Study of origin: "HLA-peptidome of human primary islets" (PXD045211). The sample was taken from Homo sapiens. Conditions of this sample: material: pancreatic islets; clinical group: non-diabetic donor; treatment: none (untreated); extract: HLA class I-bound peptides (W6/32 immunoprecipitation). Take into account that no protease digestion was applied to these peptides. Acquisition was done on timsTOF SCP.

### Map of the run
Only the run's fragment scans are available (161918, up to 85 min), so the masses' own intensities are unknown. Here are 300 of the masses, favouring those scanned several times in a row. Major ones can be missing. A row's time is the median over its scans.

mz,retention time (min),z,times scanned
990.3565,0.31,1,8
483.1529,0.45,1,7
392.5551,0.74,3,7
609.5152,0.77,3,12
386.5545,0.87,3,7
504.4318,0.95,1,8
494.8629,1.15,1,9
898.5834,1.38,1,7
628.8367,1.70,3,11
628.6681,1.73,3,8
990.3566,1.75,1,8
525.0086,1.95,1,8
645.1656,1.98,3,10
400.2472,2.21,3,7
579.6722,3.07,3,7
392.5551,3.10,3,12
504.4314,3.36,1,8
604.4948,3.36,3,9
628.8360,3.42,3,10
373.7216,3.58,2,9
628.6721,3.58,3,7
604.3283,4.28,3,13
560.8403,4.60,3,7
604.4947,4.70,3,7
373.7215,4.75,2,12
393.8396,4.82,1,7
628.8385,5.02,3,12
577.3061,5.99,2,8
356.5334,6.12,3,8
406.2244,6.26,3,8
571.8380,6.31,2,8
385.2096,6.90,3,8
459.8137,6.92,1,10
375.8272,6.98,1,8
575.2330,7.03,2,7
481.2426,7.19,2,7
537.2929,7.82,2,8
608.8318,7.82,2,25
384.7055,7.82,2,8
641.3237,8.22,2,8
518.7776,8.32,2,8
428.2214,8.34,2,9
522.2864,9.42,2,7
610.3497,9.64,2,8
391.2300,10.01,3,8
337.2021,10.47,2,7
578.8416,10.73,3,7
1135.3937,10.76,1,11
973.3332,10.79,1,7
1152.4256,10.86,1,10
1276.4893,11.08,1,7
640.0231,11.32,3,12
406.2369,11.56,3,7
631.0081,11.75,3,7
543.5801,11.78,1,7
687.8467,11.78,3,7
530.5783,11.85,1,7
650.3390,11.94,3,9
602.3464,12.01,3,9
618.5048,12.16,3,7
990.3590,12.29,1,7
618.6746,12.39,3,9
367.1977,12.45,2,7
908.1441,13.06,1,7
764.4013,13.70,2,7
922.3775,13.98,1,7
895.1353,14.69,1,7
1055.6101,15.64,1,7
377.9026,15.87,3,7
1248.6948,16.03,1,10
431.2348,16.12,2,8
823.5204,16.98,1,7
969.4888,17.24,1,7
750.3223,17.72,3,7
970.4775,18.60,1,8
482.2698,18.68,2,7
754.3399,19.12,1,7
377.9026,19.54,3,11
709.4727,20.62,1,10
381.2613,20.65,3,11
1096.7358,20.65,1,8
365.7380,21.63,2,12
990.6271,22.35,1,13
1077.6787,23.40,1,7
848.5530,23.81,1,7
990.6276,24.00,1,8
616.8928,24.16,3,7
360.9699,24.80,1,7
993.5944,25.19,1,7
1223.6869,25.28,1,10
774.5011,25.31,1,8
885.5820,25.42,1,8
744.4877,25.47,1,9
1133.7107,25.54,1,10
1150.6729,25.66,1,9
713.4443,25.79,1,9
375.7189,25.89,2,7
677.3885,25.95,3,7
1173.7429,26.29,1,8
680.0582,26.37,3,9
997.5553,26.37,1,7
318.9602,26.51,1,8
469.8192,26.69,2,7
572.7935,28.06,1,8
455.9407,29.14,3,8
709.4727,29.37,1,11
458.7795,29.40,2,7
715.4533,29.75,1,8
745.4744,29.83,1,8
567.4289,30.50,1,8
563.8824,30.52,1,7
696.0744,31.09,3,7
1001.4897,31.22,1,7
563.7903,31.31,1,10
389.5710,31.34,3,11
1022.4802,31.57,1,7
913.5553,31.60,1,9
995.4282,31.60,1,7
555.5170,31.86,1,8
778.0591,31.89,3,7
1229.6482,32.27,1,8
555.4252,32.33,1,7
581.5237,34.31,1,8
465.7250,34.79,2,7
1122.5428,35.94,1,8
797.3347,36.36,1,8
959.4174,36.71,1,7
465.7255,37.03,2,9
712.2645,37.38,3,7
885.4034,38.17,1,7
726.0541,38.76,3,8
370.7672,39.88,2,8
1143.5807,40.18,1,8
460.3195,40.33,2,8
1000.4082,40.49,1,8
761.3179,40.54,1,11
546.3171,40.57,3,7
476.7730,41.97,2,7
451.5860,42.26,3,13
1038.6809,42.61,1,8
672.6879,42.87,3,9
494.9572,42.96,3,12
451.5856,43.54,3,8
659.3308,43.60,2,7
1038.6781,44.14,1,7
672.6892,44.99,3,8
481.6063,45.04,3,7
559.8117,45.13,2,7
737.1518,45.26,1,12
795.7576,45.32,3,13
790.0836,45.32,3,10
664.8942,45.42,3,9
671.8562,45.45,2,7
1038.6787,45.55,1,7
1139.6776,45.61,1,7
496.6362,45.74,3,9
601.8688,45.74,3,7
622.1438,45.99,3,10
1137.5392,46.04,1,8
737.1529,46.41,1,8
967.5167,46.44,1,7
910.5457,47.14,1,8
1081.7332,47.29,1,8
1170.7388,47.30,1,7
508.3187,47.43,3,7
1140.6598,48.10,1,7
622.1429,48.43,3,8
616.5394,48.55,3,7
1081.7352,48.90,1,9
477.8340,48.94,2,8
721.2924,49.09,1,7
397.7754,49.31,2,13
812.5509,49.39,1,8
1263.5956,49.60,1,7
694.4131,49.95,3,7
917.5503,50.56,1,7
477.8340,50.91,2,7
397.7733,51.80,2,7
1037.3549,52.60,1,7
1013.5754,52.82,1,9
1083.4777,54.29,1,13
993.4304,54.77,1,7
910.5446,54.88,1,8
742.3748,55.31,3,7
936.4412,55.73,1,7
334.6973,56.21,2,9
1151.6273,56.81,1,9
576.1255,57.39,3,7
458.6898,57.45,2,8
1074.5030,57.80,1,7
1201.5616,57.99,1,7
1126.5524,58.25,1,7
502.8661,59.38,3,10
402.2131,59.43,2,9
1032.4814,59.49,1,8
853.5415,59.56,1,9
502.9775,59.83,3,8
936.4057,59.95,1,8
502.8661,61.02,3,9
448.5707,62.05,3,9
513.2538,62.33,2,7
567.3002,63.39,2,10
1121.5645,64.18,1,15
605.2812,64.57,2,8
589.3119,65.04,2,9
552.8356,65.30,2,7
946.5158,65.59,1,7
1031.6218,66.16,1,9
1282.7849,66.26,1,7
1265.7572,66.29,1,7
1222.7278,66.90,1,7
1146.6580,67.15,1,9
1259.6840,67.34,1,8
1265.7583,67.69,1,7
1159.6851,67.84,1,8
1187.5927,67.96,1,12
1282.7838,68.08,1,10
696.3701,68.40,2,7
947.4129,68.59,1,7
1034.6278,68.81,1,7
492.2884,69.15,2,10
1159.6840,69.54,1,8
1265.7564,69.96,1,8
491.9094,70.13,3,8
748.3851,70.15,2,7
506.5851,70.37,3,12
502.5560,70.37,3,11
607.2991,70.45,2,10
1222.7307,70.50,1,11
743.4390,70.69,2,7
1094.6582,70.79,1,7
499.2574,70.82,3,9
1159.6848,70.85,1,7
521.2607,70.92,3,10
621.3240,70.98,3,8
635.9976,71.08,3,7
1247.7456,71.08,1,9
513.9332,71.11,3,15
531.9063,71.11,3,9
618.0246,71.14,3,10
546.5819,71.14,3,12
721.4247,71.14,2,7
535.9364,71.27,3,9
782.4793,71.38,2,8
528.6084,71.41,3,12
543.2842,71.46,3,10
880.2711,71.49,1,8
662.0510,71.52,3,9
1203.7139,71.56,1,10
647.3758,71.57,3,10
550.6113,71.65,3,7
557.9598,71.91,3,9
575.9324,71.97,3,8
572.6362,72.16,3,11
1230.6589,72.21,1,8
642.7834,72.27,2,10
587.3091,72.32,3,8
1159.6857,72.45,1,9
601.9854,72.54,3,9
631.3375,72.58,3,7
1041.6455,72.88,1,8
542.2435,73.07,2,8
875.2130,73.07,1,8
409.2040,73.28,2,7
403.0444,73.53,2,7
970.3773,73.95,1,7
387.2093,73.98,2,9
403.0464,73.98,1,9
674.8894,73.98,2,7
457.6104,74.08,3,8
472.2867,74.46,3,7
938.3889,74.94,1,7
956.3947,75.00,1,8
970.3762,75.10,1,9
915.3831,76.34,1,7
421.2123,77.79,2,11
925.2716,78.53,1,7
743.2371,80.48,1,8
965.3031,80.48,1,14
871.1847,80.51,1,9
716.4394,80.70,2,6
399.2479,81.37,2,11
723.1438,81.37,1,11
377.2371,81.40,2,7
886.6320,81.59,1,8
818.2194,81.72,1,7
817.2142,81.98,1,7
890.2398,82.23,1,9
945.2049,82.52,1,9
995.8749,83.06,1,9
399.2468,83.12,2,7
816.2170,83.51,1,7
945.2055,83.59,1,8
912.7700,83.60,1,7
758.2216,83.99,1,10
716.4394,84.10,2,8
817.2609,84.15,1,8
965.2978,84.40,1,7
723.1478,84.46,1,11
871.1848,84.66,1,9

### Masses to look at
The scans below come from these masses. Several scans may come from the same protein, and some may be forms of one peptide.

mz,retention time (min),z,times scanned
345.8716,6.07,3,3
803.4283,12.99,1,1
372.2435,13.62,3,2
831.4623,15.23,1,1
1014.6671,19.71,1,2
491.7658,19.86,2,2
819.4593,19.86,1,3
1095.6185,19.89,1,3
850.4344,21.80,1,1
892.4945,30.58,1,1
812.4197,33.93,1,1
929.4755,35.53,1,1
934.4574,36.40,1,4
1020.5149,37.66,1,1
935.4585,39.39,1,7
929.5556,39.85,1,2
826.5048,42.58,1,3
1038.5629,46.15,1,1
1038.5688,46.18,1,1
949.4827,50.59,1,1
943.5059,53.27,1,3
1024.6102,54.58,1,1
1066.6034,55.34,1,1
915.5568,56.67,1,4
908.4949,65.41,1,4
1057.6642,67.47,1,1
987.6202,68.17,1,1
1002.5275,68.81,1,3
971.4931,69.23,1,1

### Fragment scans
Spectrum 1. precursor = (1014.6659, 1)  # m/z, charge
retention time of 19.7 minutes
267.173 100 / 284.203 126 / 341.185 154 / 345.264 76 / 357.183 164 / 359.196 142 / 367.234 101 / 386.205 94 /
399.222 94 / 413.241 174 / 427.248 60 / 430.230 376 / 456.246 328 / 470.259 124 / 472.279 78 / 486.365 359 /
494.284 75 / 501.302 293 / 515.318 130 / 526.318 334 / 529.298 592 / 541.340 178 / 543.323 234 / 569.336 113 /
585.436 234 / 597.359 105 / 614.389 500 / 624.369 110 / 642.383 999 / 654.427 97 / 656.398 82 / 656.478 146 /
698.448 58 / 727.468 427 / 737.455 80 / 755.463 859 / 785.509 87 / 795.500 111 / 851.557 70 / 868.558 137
Ion assignments: 486.365 is y4, 585.436 is y5 +V, 656.478 is y6 +A, 785.509 is y7 +E, 359.196 is b3 +TKE, 430.230 is b4 +A, 529.298 is b5 +V, 642.383 is b6 +L, 755.463 is b7 +L, 868.558 is b8 +L, 624.369 is b6-H2O, 737.455 is b7-H2O, 501.302 is a5, 614.389 is a6, 727.468 is a7, 413.241 is internal EAVL
Suggested sequence: TKEAVLLLK
P(correct): 99%
Competing matches: n/a
Source protein: Large ribosomal subunit protein uL4 (RPL4, P36578)

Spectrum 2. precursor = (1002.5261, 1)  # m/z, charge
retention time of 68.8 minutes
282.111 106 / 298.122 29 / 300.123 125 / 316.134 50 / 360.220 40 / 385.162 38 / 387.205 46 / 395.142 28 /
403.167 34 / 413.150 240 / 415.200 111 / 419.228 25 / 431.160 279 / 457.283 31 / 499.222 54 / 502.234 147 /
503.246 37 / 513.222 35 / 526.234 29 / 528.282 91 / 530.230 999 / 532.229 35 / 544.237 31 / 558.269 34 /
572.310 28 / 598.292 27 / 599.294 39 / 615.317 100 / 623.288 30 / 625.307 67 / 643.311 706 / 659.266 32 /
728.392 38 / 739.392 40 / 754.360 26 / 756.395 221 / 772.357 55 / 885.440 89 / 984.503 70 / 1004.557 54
Ion assignments: 360.220 is y3 +LEV, 300.123 is b3 +DPS, 431.160 is b4 +M, 530.230 is b5 +V, 643.311 is b6 +I, 756.395 is b7 +L, 885.440 is b8 +E, 413.150 is b4-H2O, 625.307 is b6-H2O, 403.167 is a4, 502.234 is a5, 615.317 is a6, 728.392 is a7, 984.503 is precursor-H2O, 298.122 is internal PSM-H2O, 316.134 is internal PSM, 415.200 is internal PSMV, 457.283 is internal MVIL, 528.282 is internal PSMVI, 503.246 is a5 iso1
Suggested sequence: DPSMVILEV
P(correct): 99%
Competing matches: n/a
Source protein: Anaphase-promoting complex subunit 2 (ANAPC2, Q9UJX6)

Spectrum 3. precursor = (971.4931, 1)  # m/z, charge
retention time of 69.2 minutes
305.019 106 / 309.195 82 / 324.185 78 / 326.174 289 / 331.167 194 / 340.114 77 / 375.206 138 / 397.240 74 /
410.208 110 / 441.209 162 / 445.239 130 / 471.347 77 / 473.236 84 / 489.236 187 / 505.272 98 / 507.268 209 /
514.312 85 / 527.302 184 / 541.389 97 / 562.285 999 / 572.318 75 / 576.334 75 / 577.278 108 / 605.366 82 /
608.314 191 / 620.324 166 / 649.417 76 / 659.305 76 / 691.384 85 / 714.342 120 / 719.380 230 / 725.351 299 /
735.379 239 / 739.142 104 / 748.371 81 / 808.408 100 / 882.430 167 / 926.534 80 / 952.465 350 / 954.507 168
Ion assignments: 562.285 is y5, 725.351 is y6 +Y, 410.208 is b3 +FVY, 507.268 is b4 +P, 620.324 is b5 +L, 735.379 is b6 +D, 882.430 is b7 +F, 489.236 is b4-H2O, 326.174 is internal PLD, 473.236 is internal PLDF
Suggested sequence: FVYPLDFA
P(correct): 99%
Competing matches: n/a
Source protein: ADP/ATP translocase 1 (SLC25A4, P12235) (or a close relative)

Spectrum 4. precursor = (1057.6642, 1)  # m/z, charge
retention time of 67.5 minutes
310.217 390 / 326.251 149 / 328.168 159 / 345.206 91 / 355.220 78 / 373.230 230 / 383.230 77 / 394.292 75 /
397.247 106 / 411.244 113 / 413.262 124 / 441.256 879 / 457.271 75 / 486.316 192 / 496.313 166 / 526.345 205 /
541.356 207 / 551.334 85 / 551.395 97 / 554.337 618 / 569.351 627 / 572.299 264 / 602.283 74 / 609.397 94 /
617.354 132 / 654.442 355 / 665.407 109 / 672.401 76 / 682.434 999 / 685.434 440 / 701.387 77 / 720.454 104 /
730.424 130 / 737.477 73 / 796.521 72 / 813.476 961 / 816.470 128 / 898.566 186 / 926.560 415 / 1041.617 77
Ion assignments: 685.434 is y6, 816.470 is y7 +M, 373.230 is b3 +KLM, 569.351 is b5 +PV, 682.434 is b6 +I, 813.476 is b7 +M, 926.560 is b8 +I, 551.334 is b5-H2O, 665.407 is b6-NH3, 541.356 is a5, 654.442 is a6, 898.566 is a8, 310.217 is internal PVI, 328.168 is internal MPV, 441.256 is internal LMPV, 554.337 is internal PVIMI
Suggested sequence: KLMPVIMII
P(correct): 99%
Competing matches: n/a
Source protein: Glutamine--fructose-6-phosphate aminotransferase [isomerizing] 1 (GFPT1, Q06210)

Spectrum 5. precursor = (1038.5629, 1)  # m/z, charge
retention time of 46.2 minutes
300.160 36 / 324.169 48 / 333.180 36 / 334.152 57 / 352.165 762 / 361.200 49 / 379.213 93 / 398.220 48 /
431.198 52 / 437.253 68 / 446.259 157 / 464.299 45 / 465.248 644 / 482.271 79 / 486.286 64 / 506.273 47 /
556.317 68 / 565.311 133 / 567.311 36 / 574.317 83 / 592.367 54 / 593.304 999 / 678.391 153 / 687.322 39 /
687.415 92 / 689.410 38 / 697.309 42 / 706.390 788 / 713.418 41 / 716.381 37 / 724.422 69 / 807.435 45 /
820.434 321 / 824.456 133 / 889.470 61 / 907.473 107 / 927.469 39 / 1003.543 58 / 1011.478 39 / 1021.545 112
Ion assignments: 333.180 is y3 +NSI, 446.259 is y4 +I, 574.317 is y5 +Q, 687.415 is y6 +I, 824.456 is y7 +H, 352.165 is b3 +DVH, 465.248 is b4 +I, 593.304 is b5 +Q, 706.390 is b6 +I, 820.434 is b7 +N, 907.473 is b8 +S, 556.317 is y5-H2O, 807.435 is y7-NH3, 889.470 is b8-H2O, 324.169 is a3, 437.253 is a4, 565.311 is a5, 678.391 is a6, 1021.545 is precursor-NH3, 379.213 is internal HIQ
Suggested sequence: DVHIQINSI
P(correct): 99%
Competing matches: n/a
Source protein: E3 ubiquitin-protein ligase RNFT1 (RNFT1, Q5M7Z0)

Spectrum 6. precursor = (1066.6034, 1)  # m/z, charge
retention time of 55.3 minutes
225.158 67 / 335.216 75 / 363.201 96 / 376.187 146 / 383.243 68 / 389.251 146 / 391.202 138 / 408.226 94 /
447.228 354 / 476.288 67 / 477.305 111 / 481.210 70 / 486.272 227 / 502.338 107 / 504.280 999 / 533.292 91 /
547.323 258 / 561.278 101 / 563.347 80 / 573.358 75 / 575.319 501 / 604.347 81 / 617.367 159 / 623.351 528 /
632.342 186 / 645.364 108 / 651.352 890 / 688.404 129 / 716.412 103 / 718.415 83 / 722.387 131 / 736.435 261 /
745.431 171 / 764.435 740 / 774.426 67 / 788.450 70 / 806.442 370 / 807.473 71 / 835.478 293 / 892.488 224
Ion assignments: 806.442 is y8, 389.251 is b3 +FLK, 504.280 is b4 +D, 651.352 is b5 +F, 764.435 is b6 +L, 835.478 is b7 +A, 892.488 is b8 +G, 788.450 is y8-H2O, 476.288 is a4, 623.351 is a5, 736.435 is a6, 807.473 is a7, 376.187 is internal DFL, 391.202 is internal KDF, 447.228 is internal DFLA
Suggested sequence: FLKDFLAGGV
P(correct): 99%
Competing matches: n/a
Source protein: ADP/ATP translocase 1 (SLC25A4, P12235)

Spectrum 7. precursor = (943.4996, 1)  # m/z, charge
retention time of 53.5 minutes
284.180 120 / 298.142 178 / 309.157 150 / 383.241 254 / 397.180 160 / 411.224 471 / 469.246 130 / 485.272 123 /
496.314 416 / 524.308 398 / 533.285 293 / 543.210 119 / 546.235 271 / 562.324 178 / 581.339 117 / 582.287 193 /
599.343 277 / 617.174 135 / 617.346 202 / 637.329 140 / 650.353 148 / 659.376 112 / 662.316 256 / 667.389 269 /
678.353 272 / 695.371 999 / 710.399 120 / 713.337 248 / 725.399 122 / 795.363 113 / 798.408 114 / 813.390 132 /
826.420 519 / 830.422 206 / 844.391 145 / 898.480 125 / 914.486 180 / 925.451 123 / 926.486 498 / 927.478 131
Ion assignments: 533.285 is y5, 662.316 is y6 +E, 830.422 is y8 +PA, 411.224 is b4, 524.308 is b5 +L, 581.339 is b6 +G, 695.371 is b7 +N, 826.420 is b8 +M, 813.390 is y8-NH3, 678.353 is b7-NH3, 496.314 is a5, 667.389 is a7, 925.451 is precursor-H2O, 926.486 is precursor-NH3, 298.142 is internal PAE, 582.287 is internal PAELGN, 927.478 is precursor-NH3 iso1
Suggested sequence: LPAELGNMV
P(correct): 99%
Competing matches: n/a
Source protein: CCR4-NOT transcription complex subunit 6-like (CNOT6L, Q96LI5) (or a close relative)

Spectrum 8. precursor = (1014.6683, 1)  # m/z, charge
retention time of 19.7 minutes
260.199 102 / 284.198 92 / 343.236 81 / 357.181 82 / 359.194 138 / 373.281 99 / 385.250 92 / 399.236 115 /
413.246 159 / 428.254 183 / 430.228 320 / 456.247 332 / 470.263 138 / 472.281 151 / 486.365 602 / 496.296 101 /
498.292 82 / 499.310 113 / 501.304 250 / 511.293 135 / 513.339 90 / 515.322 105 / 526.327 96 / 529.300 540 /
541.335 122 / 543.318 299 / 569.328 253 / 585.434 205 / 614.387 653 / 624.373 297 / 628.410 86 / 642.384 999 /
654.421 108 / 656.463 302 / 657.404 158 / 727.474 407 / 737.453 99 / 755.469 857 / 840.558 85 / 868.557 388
The same precursor as scan 1 and at about the same time. Shared peaks include that scan's b4, b5, b6, b7, b8, y4, y5 and y6.
Ion assignments: 260.199 is y2 +LK, 373.281 is y3 +L, 486.365 is y4 +L, 585.434 is y5 +V, 656.463 is y6 +A, 359.194 is b3 +TKE, 430.228 is b4 +A, 529.300 is b5 +V, 642.384 is b6 +L, 755.469 is b7 +L, 868.557 is b8 +L, 511.293 is b5-H2O, 624.373 is b6-H2O, 737.453 is b7-H2O, 501.304 is a5, 614.387 is a6, 727.474 is a7, 840.558 is a8, 284.198 is internal AVL, 413.246 is internal EAVL, 428.254 is internal KEAV
Suggested sequence: TKEAVLLLK
P(correct): 99%
Competing matches: n/a
Source protein: Large ribosomal subunit protein uL4 (RPL4, P36578)

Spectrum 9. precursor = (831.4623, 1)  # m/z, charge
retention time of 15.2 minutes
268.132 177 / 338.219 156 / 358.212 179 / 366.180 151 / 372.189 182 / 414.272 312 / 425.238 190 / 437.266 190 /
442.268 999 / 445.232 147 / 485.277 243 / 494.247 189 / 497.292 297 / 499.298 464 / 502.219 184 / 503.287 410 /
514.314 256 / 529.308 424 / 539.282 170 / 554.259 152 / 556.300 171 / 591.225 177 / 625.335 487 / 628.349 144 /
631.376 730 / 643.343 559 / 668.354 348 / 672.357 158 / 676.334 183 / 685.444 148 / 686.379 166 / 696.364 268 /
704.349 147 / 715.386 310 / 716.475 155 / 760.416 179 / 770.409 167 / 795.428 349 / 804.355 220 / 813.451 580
Ion assignments: 503.287 is y6, 631.376 is y7 +K, 760.416 is y8 +E, 442.268 is b4, 499.298 is b5 +G, 556.300 is b6 +G, 643.343 is b7 +S, 372.189 is y5-H2O, 485.277 is y6-H2O, 425.238 is b4-NH3, 539.282 is b6-NH3, 625.335 is b7-H2O, 696.364 is b8-H2O, 414.272 is a4, 813.451 is precursor-H2O
Suggested sequence: AEKLGGSAV
P(correct): 99%
Competing matches: n/a
Source protein: Cofilin-1 (CFL1, P23528)

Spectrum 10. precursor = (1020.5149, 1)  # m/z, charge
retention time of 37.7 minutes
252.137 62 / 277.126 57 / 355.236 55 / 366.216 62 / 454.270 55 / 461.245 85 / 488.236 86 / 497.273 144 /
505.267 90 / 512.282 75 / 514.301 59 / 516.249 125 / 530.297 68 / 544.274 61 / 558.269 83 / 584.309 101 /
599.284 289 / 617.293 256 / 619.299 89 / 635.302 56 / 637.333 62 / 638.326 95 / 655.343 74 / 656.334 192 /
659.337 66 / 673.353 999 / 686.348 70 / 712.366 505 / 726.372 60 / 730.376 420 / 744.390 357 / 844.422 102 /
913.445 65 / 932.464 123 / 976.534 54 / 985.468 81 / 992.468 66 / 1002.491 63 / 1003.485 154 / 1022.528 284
Ion assignments: 505.267 is y5, 673.353 is y7 +PA, 744.390 is y8 +A, 516.249 is b5, 617.293 is b6 +T, 730.376 is b7 +I, 844.422 is b8 +N, 488.236 is y5-NH3, 655.343 is y7-H2O, 656.334 is y7-NH3, 726.372 is y8-H2O, 599.284 is b6-H2O, 712.366 is b7-H2O, 913.445 is b9-H2O, 1002.491 is precursor-H2O, 1003.485 is precursor-NH3, 497.273 is internal PATIN, 584.309 is internal PATINS
Suggested sequence: FEAPATINSA
P(correct): 99%
Competing matches: n/a
Source protein: Serine-threonine kinase receptor-associated protein (STRAP, Q9Y3F4)

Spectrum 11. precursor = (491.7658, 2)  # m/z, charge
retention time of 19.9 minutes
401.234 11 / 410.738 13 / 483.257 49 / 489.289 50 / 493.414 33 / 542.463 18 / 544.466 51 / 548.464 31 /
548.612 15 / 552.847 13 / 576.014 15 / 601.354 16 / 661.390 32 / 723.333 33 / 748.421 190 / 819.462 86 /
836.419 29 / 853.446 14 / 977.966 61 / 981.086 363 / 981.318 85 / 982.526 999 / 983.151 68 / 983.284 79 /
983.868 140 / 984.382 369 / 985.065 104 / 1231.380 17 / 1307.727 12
Ion assignments: 661.390 is y6, 748.421 is y7 +S, 819.462 is y8 +A, 723.333 is b7, 836.419 is b8 +I, 483.257 is precursor-NH3++, 982.526 is precursor
Suggested sequence: YASSKDAIK
P(correct): 90%
Competing matches: n/a
Source protein: Cofilin-1 (CFL1, P23528) (or a close relative)

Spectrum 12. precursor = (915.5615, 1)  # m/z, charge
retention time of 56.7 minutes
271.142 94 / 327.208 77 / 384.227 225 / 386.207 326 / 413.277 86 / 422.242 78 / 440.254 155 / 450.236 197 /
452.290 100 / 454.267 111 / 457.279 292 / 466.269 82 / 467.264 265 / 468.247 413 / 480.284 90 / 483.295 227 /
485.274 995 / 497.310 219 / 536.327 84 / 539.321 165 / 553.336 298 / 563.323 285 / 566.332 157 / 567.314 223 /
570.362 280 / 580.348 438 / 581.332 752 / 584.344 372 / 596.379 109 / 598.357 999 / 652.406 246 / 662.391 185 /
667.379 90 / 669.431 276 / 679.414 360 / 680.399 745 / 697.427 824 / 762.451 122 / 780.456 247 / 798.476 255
Ion assignments: 386.207 is b4, 485.274 is b5 +V, 598.357 is b6 +L, 697.427 is b7 +V, 798.476 is b8 +T, 413.277 is y4-H2O, 467.264 is b5-H2O, 468.247 is b5-NH3, 580.348 is b6-H2O, 581.332 is b6-NH3, 679.414 is b7-H2O, 680.399 is b7-NH3, 457.279 is a5, 570.362 is a6, 669.431 is a7, 271.142 is internal GNV, 327.208 is internal NVL, 384.227 is internal LGNV
Suggested sequence: TLGNVLVTV
P(correct): 99%
Competing matches: n/a
Source protein: Exocyst complex component 1 (EXOC1, Q9NV70)

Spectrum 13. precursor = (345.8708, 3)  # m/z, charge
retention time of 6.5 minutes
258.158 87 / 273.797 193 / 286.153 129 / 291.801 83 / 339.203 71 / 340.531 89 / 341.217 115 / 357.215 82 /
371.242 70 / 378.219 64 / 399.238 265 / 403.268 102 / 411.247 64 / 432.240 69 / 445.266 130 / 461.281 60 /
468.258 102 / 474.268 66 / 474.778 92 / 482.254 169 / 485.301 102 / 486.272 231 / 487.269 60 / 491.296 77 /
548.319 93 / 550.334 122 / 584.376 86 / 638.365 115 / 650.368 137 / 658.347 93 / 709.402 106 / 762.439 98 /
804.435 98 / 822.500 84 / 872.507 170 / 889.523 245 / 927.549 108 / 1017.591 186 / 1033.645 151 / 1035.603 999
Ion assignments: 403.268 is y4, 550.334 is y5 +F, 286.153 is b2 +RE, 399.238 is b3 +L, 486.272 is b4 +S, 889.523 is b7 +FKK, 445.266 is b7++, 468.258 is b4-H2O, 872.507 is b7-NH3, 258.158 is a2, 371.242 is a3, 1035.603 is precursor, 491.296 is internal SFKK, 487.269 is b4 iso1
Suggested sequence: RELSFKKGA
P(correct): 99%
Competing matches: n/a
Source protein: SLIT-ROBO Rho GTPase-activating protein 1 (SRGAP1, Q7Z6B7) (or a close relative)

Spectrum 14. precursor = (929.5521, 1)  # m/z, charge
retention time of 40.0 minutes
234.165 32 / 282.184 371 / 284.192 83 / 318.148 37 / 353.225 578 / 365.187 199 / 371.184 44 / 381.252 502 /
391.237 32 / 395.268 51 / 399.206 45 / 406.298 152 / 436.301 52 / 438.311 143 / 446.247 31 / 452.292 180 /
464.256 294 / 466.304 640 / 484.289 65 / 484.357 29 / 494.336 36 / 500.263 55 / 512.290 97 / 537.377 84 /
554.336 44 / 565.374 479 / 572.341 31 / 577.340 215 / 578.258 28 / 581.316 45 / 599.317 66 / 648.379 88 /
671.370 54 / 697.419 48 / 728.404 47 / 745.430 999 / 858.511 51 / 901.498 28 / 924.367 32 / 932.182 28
Ion assignments: 365.187 is y3 +MSK, 464.256 is y4 +V, 577.340 is y5 +L, 648.379 is y6 +A, 745.430 is y7 +P, 858.511 is y8 +L, 282.184 is b3 +ALP, 466.304 is b5 +AL, 565.374 is b6 +V, 446.247 is y4-H2O, 728.404 is y7-NH3, 438.311 is a5, 537.377 is a6, 318.148 is internal VMS, 381.252 is internal PALV, 395.268 is internal LPAL, 512.290 is internal PALVM, 599.317 is internal PALVMS
Suggested sequence: ALPALVMSK
P(correct): 99%
Competing matches: n/a
Source protein: Large ribosomal subunit protein uL4 (RPL4, P36578)

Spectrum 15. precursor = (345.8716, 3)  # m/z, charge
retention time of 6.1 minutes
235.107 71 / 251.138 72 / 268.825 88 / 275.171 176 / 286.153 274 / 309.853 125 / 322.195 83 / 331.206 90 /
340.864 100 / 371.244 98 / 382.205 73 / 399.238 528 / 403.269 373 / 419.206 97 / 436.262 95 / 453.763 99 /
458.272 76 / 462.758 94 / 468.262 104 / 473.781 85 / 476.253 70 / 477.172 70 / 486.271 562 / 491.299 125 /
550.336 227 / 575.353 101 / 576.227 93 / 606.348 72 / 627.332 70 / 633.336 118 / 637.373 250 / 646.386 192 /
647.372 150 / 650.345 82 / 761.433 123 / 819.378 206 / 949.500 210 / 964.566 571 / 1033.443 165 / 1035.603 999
The same precursor as scan 13 and at about the same time. The peaks in common include that scan's b2, b3, b4, y4 and y5.
Ion assignments: 275.171 is y3 +KGA, 403.269 is y4 +K, 550.336 is y5 +F, 637.373 is y6 +S, 286.153 is b2 +RE, 399.238 is b3 +L, 486.271 is b4 +S, 633.336 is b5 +F, 761.433 is b6 +K, 473.781 is b8++ +KG, 382.205 is b3-NH3, 468.262 is b4-H2O, 436.262 is b7-H2O++, 371.244 is a3, 458.272 is a4, 1035.603 is precursor, 235.107 is internal SF, 491.299 is internal SFKK
Suggested sequence: RELSFKKGA
P(correct): 99%
Competing matches: n/a
Source protein: SLIT-ROBO Rho GTPase-activating protein 1 (SRGAP1, Q7Z6B7) (or a close relative)

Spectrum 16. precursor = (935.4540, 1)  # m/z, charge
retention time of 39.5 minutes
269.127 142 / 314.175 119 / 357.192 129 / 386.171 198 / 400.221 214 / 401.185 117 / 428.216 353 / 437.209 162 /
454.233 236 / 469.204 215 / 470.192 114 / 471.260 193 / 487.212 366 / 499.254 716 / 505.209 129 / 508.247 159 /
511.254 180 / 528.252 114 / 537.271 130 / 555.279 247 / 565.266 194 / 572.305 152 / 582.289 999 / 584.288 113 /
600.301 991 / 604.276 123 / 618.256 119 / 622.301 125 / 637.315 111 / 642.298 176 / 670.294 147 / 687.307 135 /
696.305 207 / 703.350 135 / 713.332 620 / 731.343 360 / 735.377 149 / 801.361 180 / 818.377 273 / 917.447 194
Ion assignments: 437.209 is y4, 508.247 is y5 +A, 735.377 is y7 +IN, 314.175 is b3 +AEI, 428.216 is b4 +N, 499.254 is b5 +A, 600.301 is b6 +T, 731.343 is b7 +M, 818.377 is b8 +S, 604.276 is y6-H2O, 582.289 is b6-H2O, 713.332 is b7-H2O, 400.221 is a4, 471.260 is a5, 572.305 is a6, 703.350 is a7, 917.447 is precursor-H2O
Suggested sequence: AEINATMSV
P(correct): 99%
Competing matches: n/a
Source protein: Septin-11 (SEPTIN11, Q9NVA2)

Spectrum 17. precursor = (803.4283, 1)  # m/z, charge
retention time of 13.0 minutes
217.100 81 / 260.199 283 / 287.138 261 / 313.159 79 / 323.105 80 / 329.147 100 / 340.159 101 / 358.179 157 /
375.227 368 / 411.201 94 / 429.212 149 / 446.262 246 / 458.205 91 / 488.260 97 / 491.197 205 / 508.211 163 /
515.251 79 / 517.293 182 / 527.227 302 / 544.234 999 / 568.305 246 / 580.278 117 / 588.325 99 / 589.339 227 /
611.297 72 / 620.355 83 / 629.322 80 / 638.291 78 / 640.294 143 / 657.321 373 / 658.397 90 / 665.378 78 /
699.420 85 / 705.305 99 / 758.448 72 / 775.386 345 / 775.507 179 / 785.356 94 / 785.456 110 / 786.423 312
Ion assignments: 260.199 is y2 +LK, 375.227 is y3 +D, 446.262 is y4 +A, 517.293 is y5 +A, 588.325 is y6 +A, 287.138 is b3 +SQA, 358.179 is b4 +A, 429.212 is b5 +A, 544.234 is b6 +D, 657.321 is b7 +L, 340.159 is b4-H2O, 411.201 is b5-H2O, 527.227 is b6-NH3, 640.294 is b7-NH3, 629.322 is a7, 786.423 is precursor-NH3, 329.147 is internal AAAD
Suggested sequence: SQAAADLK
P(correct): 99%
Competing matches: n/a
Source protein: Guanine nucleotide-binding protein G(I)/G(S)/G(O) subunit gamma-5 (GNG5, P63218) (or a close relative)

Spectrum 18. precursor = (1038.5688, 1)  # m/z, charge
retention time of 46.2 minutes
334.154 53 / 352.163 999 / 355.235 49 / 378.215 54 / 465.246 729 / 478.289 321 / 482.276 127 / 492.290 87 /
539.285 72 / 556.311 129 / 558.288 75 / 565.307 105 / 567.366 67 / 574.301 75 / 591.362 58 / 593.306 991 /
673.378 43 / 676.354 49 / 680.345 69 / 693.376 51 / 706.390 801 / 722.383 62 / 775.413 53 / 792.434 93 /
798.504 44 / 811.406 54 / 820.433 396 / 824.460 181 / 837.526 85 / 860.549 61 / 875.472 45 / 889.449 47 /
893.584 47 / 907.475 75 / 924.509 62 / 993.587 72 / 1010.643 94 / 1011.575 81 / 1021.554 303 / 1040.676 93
The same precursor as scan 5 and at about the same time. Recurring here: scan 5's b3, b4, b5, b6, b7, b8 and y7.
Ion assignments: 824.460 is y7, 352.163 is b3 +DVH, 465.246 is b4 +I, 593.306 is b5 +Q, 706.390 is b6 +I, 820.433 is b7 +N, 907.475 is b8 +S, 556.311 is y5-H2O, 889.449 is b8-H2O, 565.307 is a5, 792.434 is a7, 355.235 is internal IQI, 492.290 is internal HIQI
Suggested sequence: DVHIQINSI
P(correct): 99%
Competing matches: n/a
Source protein: E3 ubiquitin-protein ligase RNFT1 (RNFT1, Q5M7Z0)

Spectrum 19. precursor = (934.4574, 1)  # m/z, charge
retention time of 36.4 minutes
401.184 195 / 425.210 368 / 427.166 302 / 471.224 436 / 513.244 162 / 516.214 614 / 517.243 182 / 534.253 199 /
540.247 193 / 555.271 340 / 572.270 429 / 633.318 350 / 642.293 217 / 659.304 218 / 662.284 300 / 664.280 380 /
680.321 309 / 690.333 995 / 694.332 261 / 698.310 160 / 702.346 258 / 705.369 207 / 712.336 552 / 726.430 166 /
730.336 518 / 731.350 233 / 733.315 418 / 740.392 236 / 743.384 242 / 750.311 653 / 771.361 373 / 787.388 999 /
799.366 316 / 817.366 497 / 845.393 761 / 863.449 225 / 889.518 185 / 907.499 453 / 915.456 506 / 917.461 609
Ion assignments: 690.333 is y7, 787.388 is y8 +P, 471.224 is b4, 572.270 is b5 +T, 659.304 is b6 +S, 730.336 is b7 +A, 817.366 is b8 +S, 712.336 is b7-H2O, 799.366 is b8-H2O, 702.346 is a7, 425.210 is internal PPET, 731.350 is b7 iso1
Suggested sequence: FPPETSASV
P(correct): 99%
Competing matches: n/a
Source protein: Poly [ADP-ribose] polymerase 1 (PARP1, P09874)

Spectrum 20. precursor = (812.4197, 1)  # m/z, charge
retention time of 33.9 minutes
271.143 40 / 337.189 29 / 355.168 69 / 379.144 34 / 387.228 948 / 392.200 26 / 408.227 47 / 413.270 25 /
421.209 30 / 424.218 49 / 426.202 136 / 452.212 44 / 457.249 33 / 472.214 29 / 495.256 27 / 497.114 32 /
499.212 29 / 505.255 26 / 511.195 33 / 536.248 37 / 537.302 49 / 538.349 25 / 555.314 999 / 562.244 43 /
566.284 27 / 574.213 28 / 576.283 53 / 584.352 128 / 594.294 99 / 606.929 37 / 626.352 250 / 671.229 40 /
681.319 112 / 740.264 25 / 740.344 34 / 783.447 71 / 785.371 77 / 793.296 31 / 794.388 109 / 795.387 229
Ion assignments: 387.228 is y4, 555.314 is y6 +PA, 626.352 is y7 +A, 355.168 is b4, 426.202 is b5 +A, 594.294 is b7 +PA, 681.319 is b8 +S, 537.302 is y6-H2O, 505.255 is b6-H2O, 576.283 is b7-H2O, 794.388 is precursor-H2O, 795.387 is precursor-NH3, 337.189 is internal APAP, 424.218 is internal PAPAS
Suggested sequence: DAAPAPASI
P(correct): 95%
Competing matches: n/a
Source protein: tRNA endonuclease ANKZF1 (ANKZF1, Q9H8Y5)

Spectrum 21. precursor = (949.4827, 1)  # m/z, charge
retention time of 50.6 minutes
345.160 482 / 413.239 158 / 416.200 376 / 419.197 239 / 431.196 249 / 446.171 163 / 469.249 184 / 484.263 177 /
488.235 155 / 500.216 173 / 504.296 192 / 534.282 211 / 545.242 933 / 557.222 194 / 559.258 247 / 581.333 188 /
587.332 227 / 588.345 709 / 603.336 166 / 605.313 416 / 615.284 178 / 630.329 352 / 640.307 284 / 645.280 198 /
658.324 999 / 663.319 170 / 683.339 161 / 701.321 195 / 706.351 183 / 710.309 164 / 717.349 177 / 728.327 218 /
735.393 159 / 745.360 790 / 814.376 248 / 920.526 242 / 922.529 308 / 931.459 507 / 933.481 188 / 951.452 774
Ion assignments: 534.282 is y5, 605.313 is y6 +A, 345.160 is b3 +NMV, 416.200 is b4 +A, 545.242 is b5 +E, 658.324 is b6 +L, 745.360 is b7 +S, 640.307 is b6-H2O, 728.327 is b7-NH3, 814.376 is b8-H2O, 630.329 is a6, 931.459 is precursor-H2O, 413.239 is internal VAEL, 431.196 is internal MVAE
Suggested sequence: NMVAELSSV
P(correct): 99%
Competing matches: n/a
Source protein: Sphingosine-1-phosphate lyase 1 (SGPL1, O95470)

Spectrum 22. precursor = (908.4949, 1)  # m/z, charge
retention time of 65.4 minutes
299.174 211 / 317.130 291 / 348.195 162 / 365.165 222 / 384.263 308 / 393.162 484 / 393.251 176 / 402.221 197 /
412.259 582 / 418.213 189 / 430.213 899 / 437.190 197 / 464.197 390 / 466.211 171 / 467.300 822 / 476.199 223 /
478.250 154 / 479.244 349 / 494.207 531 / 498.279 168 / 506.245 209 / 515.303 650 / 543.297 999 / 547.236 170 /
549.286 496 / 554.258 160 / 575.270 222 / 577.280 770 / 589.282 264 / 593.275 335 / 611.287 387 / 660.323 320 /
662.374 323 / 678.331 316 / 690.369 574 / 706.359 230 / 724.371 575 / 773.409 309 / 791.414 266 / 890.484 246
Ion assignments: 611.287 is y6, 724.371 is y7 +I, 412.259 is b5, 543.297 is b6 +M, 690.369 is b7 +F, 791.414 is b8 +T, 348.195 is y3-H2O, 593.275 is y6-H2O, 706.359 is y7-H2O, 773.409 is b8-H2O, 384.263 is a5, 515.303 is a6, 662.374 is a7, 890.484 is precursor-H2O, 393.162 is internal GGMF, 437.190 is internal GMFT
Suggested sequence: AIIGGMFTV
P(correct): 99%
Competing matches: n/a
Source protein: Endoplasmic reticulum-Golgi intermediate compartment protein 3 (ERGIC3, Q9Y282)

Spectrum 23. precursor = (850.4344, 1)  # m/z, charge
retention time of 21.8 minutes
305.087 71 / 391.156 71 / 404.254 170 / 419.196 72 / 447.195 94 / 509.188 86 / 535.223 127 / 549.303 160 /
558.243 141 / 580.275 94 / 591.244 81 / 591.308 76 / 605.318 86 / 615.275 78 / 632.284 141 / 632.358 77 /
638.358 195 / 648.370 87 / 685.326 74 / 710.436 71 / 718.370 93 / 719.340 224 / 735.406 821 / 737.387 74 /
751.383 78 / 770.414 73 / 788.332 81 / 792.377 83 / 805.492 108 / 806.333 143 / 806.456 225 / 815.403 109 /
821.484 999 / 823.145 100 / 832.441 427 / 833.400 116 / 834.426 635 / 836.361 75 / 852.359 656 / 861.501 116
Ion assignments: 404.254 is y4, 638.358 is y6 +YA, 735.406 is y7 +P, 447.195 is b4, 591.244 is b6 +SG, 719.340 is b7 +K, 718.370 is y7-NH3, 419.196 is a4, 832.441 is precursor-H2O, 833.400 is precursor-NH3
Suggested sequence: DPYASGKI
P(correct): 95%
Competing matches: n/a
Source protein: Large ribosomal subunit protein bL19m (MRPL19, P49406)

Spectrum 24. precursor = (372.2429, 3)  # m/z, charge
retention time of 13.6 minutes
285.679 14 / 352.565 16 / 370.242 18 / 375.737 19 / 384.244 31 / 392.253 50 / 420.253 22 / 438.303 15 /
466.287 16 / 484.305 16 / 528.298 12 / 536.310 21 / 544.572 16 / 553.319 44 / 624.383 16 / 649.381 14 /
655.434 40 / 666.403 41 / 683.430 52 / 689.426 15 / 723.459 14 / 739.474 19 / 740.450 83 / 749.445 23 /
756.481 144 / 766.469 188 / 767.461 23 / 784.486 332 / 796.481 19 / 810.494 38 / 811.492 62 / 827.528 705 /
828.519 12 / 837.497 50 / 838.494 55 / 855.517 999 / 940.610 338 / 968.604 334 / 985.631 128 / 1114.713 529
Ion assignments: 689.426 is y7, 285.679 is b5++, 683.430 is b6 +L, 784.486 is b7 +T, 855.517 is b8 +A, 968.604 is b9 +I, 827.528 is y8-H2O, 828.519 is y8-NH3, 940.610 is y9-H2O, 466.287 is b4-NH3, 553.319 is b5-NH3, 666.403 is b6-NH3, 766.469 is b7-H2O, 767.461 is b7-NH3, 837.497 is b8-H2O, 838.494 is b8-NH3, 655.434 is a6, 756.481 is a7, 1114.713 is precursor
Suggested sequence: RLRGSLTAIK
P(correct): 90%
Competing matches: n/a
Source protein: Mitochondrial import inner membrane translocase subunit Tim17-A (TIMM17A, Q99595)

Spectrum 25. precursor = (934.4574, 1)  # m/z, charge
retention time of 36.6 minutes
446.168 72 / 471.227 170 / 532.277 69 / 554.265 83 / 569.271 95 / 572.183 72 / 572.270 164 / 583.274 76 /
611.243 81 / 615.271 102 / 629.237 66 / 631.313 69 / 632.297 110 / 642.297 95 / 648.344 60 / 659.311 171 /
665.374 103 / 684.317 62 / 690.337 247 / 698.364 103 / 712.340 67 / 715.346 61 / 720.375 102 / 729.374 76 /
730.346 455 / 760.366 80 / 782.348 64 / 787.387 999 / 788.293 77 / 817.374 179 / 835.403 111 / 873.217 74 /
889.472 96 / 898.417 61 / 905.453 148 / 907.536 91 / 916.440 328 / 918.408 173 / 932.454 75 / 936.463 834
The same precursor as scan 19 and at about the same time. Shared peaks include that scan's b4, b5, b6, b7, b8, y7 and y8.
Ion assignments: 690.337 is y7, 787.387 is y8 +P, 471.227 is b4, 572.270 is b5 +T, 659.311 is b6 +S, 730.346 is b7 +A, 817.374 is b8 +S, 554.265 is b5-H2O, 712.340 is b7-H2O, 631.313 is a6, 916.440 is precursor-H2O, 583.274 is internal PPETSA
Suggested sequence: FPPETSASV
P(correct): 99%
Competing matches: n/a
Source protein: Poly [ADP-ribose] polymerase 1 (PARP1, P09874)

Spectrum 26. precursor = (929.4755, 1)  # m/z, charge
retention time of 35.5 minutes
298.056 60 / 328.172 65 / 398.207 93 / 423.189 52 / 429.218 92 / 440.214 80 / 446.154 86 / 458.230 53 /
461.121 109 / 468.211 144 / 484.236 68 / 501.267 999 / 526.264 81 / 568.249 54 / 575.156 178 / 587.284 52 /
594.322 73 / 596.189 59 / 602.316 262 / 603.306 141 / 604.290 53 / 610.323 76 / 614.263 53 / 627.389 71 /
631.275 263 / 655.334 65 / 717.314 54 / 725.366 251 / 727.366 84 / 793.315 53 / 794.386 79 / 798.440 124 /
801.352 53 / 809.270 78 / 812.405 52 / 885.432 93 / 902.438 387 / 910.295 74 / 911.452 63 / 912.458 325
Ion assignments: 501.267 is y5, 602.316 is y6 +T, 798.440 is y8 +PV, 328.172 is b3 +MPV, 429.218 is b4 +T, 526.264 is b5 +P, 725.366 is b7 +QA, 812.405 is b8 +S, 484.236 is y5-NH3, 794.386 is b8-H2O, 912.458 is precursor-NH3, 398.207 is internal TPQA, 594.322 is internal PVTPQA
Suggested sequence: MPVTPQASV
P(correct): 99%
Competing matches: n/a
Source protein: Serine/threonine-protein kinase D3 (PRKD3, O94806)

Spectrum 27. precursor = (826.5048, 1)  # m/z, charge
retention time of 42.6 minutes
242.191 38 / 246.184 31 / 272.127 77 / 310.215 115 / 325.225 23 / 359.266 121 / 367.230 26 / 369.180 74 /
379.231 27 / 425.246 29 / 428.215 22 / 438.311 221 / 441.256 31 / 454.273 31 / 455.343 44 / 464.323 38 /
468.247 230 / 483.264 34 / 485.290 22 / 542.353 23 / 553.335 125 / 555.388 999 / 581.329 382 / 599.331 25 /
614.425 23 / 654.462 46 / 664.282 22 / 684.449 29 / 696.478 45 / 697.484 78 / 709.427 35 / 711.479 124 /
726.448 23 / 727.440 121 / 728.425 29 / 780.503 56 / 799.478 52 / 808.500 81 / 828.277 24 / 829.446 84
Ion assignments: 246.184 is y2 +KV, 359.266 is y3 +I, 555.388 is y5 +PV, 654.462 is y6 +V, 711.479 is y7 +G, 272.127 is b3 +DGV, 369.180 is b4 +P, 468.247 is b5 +V, 581.329 is b6 +I, 709.427 is b7 +K, 553.335 is a6, 808.500 is precursor-H2O, 242.191 is internal IK, 310.215 is internal PVI, 438.311 is internal PVIK
Suggested sequence: DGVPVIKV
P(correct): 99%
Competing matches: n/a
Source protein: Ragulator complex protein LAMTOR3 (LAMTOR3, Q9UHA4)

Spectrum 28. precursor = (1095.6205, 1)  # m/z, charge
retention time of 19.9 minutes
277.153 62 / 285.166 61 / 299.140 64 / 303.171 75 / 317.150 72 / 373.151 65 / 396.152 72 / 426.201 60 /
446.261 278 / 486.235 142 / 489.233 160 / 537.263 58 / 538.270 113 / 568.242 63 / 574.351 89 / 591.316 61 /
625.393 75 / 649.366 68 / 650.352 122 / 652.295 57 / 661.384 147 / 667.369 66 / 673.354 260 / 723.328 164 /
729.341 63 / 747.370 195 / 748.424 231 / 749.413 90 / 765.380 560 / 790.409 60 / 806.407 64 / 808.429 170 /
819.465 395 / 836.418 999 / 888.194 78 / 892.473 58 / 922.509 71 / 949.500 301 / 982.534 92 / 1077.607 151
Compared with scan 11, the neutral mass is about 113.10 Da heavier. Recurring here: scan 11's y6, y7 and y8. Moved by the same mass: scan 11's b7 to 836.418 (b8 here), b8 to 949.500 (b9 here).
Ion assignments: 446.261 is y4, 574.351 is y5 +K, 661.384 is y6 +S, 748.424 is y7 +S, 819.465 is y8 +A, 982.534 is y9 +Y, 277.153 is b2 +IY, 650.352 is b6, 765.380 is b7 +D, 836.418 is b8 +A, 949.500 is b9 +I, 747.370 is b7-H2O, 808.429 is a8, 1077.607 is precursor-H2O, 303.171 is internal SSK
Suggested sequence: IYASSKDAIK
P(correct): 99%
Competing matches: n/a
Source protein: Cofilin-1 (CFL1, P23528) (or a close relative)

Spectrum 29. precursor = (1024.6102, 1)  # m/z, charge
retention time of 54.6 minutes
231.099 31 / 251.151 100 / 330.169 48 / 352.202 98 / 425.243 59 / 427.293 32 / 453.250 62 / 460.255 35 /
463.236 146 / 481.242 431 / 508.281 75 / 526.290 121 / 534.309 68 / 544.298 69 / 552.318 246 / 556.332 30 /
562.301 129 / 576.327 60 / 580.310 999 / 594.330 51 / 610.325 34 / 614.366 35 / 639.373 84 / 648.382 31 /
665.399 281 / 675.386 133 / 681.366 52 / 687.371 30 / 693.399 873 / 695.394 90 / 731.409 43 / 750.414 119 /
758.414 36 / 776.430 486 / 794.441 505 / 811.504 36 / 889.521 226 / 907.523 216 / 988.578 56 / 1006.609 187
Ion assignments: 251.151 is b2 +HL, 352.202 is b3 +T, 481.242 is b4 +E, 580.310 is b5 +V, 693.399 is b6 +L, 794.441 is b7 +T, 907.523 is b8 +L, 427.293 is y4-H2O, 463.236 is b4-H2O, 562.301 is b5-H2O, 675.386 is b6-H2O, 776.430 is b7-H2O, 889.521 is b8-H2O, 453.250 is a4, 552.318 is a5, 665.399 is a6, 1006.609 is precursor-H2O, 231.099 is internal TE, 330.169 is internal TEV
Suggested sequence: HLTEVLTLV
P(correct): 99%
Competing matches: n/a
Source protein: GDH/6PGL endoplasmic bifunctional protein (H6PD, O95479)

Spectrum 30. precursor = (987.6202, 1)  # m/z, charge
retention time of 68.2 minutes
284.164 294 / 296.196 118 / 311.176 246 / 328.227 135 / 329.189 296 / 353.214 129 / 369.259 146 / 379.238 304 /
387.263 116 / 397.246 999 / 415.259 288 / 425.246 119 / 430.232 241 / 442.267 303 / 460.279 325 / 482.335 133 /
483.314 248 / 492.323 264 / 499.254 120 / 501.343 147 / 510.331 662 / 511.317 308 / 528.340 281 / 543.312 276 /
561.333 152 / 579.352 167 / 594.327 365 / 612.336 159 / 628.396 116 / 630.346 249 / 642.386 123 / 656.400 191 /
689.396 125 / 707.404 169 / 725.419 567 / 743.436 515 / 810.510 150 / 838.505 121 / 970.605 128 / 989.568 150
Ion assignments: 460.279 is y4, 328.227 is b3 +ILT, 415.259 is b4 +S, 528.340 is b5 +I, 656.400 is b6 +Q, 743.436 is b7 +S, 442.267 is y4-H2O, 642.386 is y6-H2O, 397.246 is b4-H2O, 510.331 is b5-H2O, 725.419 is b7-H2O, 838.505 is b8-H2O, 387.263 is a4, 970.605 is precursor-NH3, 311.176 is internal SIQ-H2O, 329.189 is internal SIQ, 430.232 is internal TSIQ
Suggested sequence: ILTSIQSLL
P(correct): 99%
Competing matches: n/a
Source protein: Ubiquitin-conjugating enzyme E2 A (UBE2A, P49459) (or a close relative)

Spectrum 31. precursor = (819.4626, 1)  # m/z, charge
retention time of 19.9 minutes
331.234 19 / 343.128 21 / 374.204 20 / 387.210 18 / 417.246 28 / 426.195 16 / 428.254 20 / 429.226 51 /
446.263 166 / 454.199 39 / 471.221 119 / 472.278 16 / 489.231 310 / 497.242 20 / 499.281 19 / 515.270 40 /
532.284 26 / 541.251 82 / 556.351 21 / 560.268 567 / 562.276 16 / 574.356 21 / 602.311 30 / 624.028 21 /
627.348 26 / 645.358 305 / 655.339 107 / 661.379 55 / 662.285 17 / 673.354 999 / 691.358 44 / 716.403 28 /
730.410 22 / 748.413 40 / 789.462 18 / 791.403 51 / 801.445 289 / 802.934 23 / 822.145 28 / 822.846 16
Against scan 28, this peptide measures about 276.16 Da lighter. Recurring here: scan 28's y4 and y5. Shifted by that mass: scan 28's b6 to 374.204 (b4 here), b7 to 489.231 (b5 here), b8 to 560.268 (b6 here), b9 to 673.354 (b7 here).
Ion assignments: 331.234 is y3 +AIK, 446.263 is y4 +D, 574.356 is y5 +K, 374.204 is b4, 489.231 is b5 +D, 560.268 is b6 +A, 673.354 is b7 +I, 428.254 is y4-H2O, 556.351 is y5-H2O, 730.410 is y7-H2O, 471.221 is b5-H2O, 655.339 is b7-H2O, 645.358 is a7, 801.445 is precursor-H2O
Suggested sequence: ASSKDAIK
P(correct): 99%
Competing matches: n/a
Source protein: Cofilin-1 (CFL1, P23528) (or a close relative)

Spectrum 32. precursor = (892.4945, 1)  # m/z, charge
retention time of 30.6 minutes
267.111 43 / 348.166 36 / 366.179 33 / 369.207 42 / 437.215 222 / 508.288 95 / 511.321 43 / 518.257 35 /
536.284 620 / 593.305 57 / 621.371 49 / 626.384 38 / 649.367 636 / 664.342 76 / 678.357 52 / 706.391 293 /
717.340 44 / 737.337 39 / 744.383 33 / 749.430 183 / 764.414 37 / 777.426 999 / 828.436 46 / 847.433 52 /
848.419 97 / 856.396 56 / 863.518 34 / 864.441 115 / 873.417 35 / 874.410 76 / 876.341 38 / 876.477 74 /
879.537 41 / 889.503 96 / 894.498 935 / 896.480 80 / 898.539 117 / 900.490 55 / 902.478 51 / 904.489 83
Ion assignments: 626.384 is y7, 267.111 is b2 +HE, 366.179 is b3 +V, 437.215 is b4 +A, 536.284 is b5 +V, 649.367 is b6 +L, 706.391 is b7 +G, 777.426 is b8 +A, 508.288 is a5, 621.371 is a6, 749.430 is a8
Suggested sequence: HEVAVLGAP
P(correct): 95%
Competing matches: n/a
Source protein: Interferon-induced transmembrane protein 3 (IFITM3, Q01628)

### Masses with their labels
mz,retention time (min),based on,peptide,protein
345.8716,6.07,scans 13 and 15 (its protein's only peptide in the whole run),RELSFKKGA,SRGAP1 (or a close relative) (rests on one peptide)
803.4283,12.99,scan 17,SQAAADLK,GNG5 (or a close relative)
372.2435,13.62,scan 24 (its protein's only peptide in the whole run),RLRGSLTAIK,TIMM17A (rests on one peptide)
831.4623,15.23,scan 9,AEKLGGSAV,CFL1
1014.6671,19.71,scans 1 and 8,TKEAVLLLK,RPL4
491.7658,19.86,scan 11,YASSKDAIK,CFL1 (or a close relative)
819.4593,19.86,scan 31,ASSKDAIK,CFL1 (or a close relative)
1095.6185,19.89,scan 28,IYASSKDAIK,CFL1 (or a close relative)
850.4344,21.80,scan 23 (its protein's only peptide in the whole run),DPYASGKI,MRPL19 (rests on one peptide)
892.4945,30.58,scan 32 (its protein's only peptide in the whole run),HEVAVLGAP,IFITM3 (rests on one peptide)
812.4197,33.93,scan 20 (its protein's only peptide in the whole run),DAAPAPASI,ANKZF1 (rests on one peptide)
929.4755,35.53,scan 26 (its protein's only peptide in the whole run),MPVTPQASV,PRKD3 (rests on one peptide)
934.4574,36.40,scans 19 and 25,FPPETSASV,PARP1
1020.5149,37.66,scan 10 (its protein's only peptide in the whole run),FEAPATINSA,STRAP (rests on one peptide)
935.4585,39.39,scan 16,AEINATMSV,SEPTIN11
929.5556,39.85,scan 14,ALPALVMSK,RPL4
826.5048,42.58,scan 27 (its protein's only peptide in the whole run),DGVPVIKV,LAMTOR3 (rests on one peptide)
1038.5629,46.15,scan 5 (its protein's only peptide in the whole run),DVHIQINSI,RNFT1 (rests on one peptide)
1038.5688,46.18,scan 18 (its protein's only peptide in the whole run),DVHIQINSI,RNFT1 (rests on one peptide)
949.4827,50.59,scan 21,NMVAELSSV,SGPL1
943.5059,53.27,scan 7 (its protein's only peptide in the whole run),LPAELGNMV,CNOT6L (or a close relative) (rests on one peptide)
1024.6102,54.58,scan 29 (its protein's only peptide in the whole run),HLTEVLTLV,H6PD (rests on one peptide)
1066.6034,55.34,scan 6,FLKDFLAGGV,SLC25A4
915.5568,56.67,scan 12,TLGNVLVTV,EXOC1
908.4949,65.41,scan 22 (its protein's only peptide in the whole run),AIIGGMFTV,ERGIC3 (rests on one peptide)
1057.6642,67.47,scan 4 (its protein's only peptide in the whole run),KLMPVIMII,GFPT1 (rests on one peptide)
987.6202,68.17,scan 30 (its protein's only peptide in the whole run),ILTSIQSLL,UBE2A (or a close relative) (rests on one peptide)
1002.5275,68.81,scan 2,DPSMVILEV,ANAPC2
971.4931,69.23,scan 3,FVYPLDFA,SLC25A4 (or a close relative)

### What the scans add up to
- Scans 1, 8 and 14: 2 peptides of Large ribosomal subunit protein uL4 (RPL4, P36578). These scans cover residues 132-140 and 164-172 of its 427 residues.
- Scans 3 and 6: 2 peptides of ADP/ATP translocase 1 (SLC25A4, P12235). These scans cover residues 8-17 and 130-137 of its 298 residues. 1 of the peptides could also come from a close relative.
- Scans 9, 11, 28 and 31: 4 peptides of Cofilin-1 (CFL1, P23528). These scans cover residues 116-125 and 150-158 of its 166 residues. 3 of the peptides could also come from a close relative.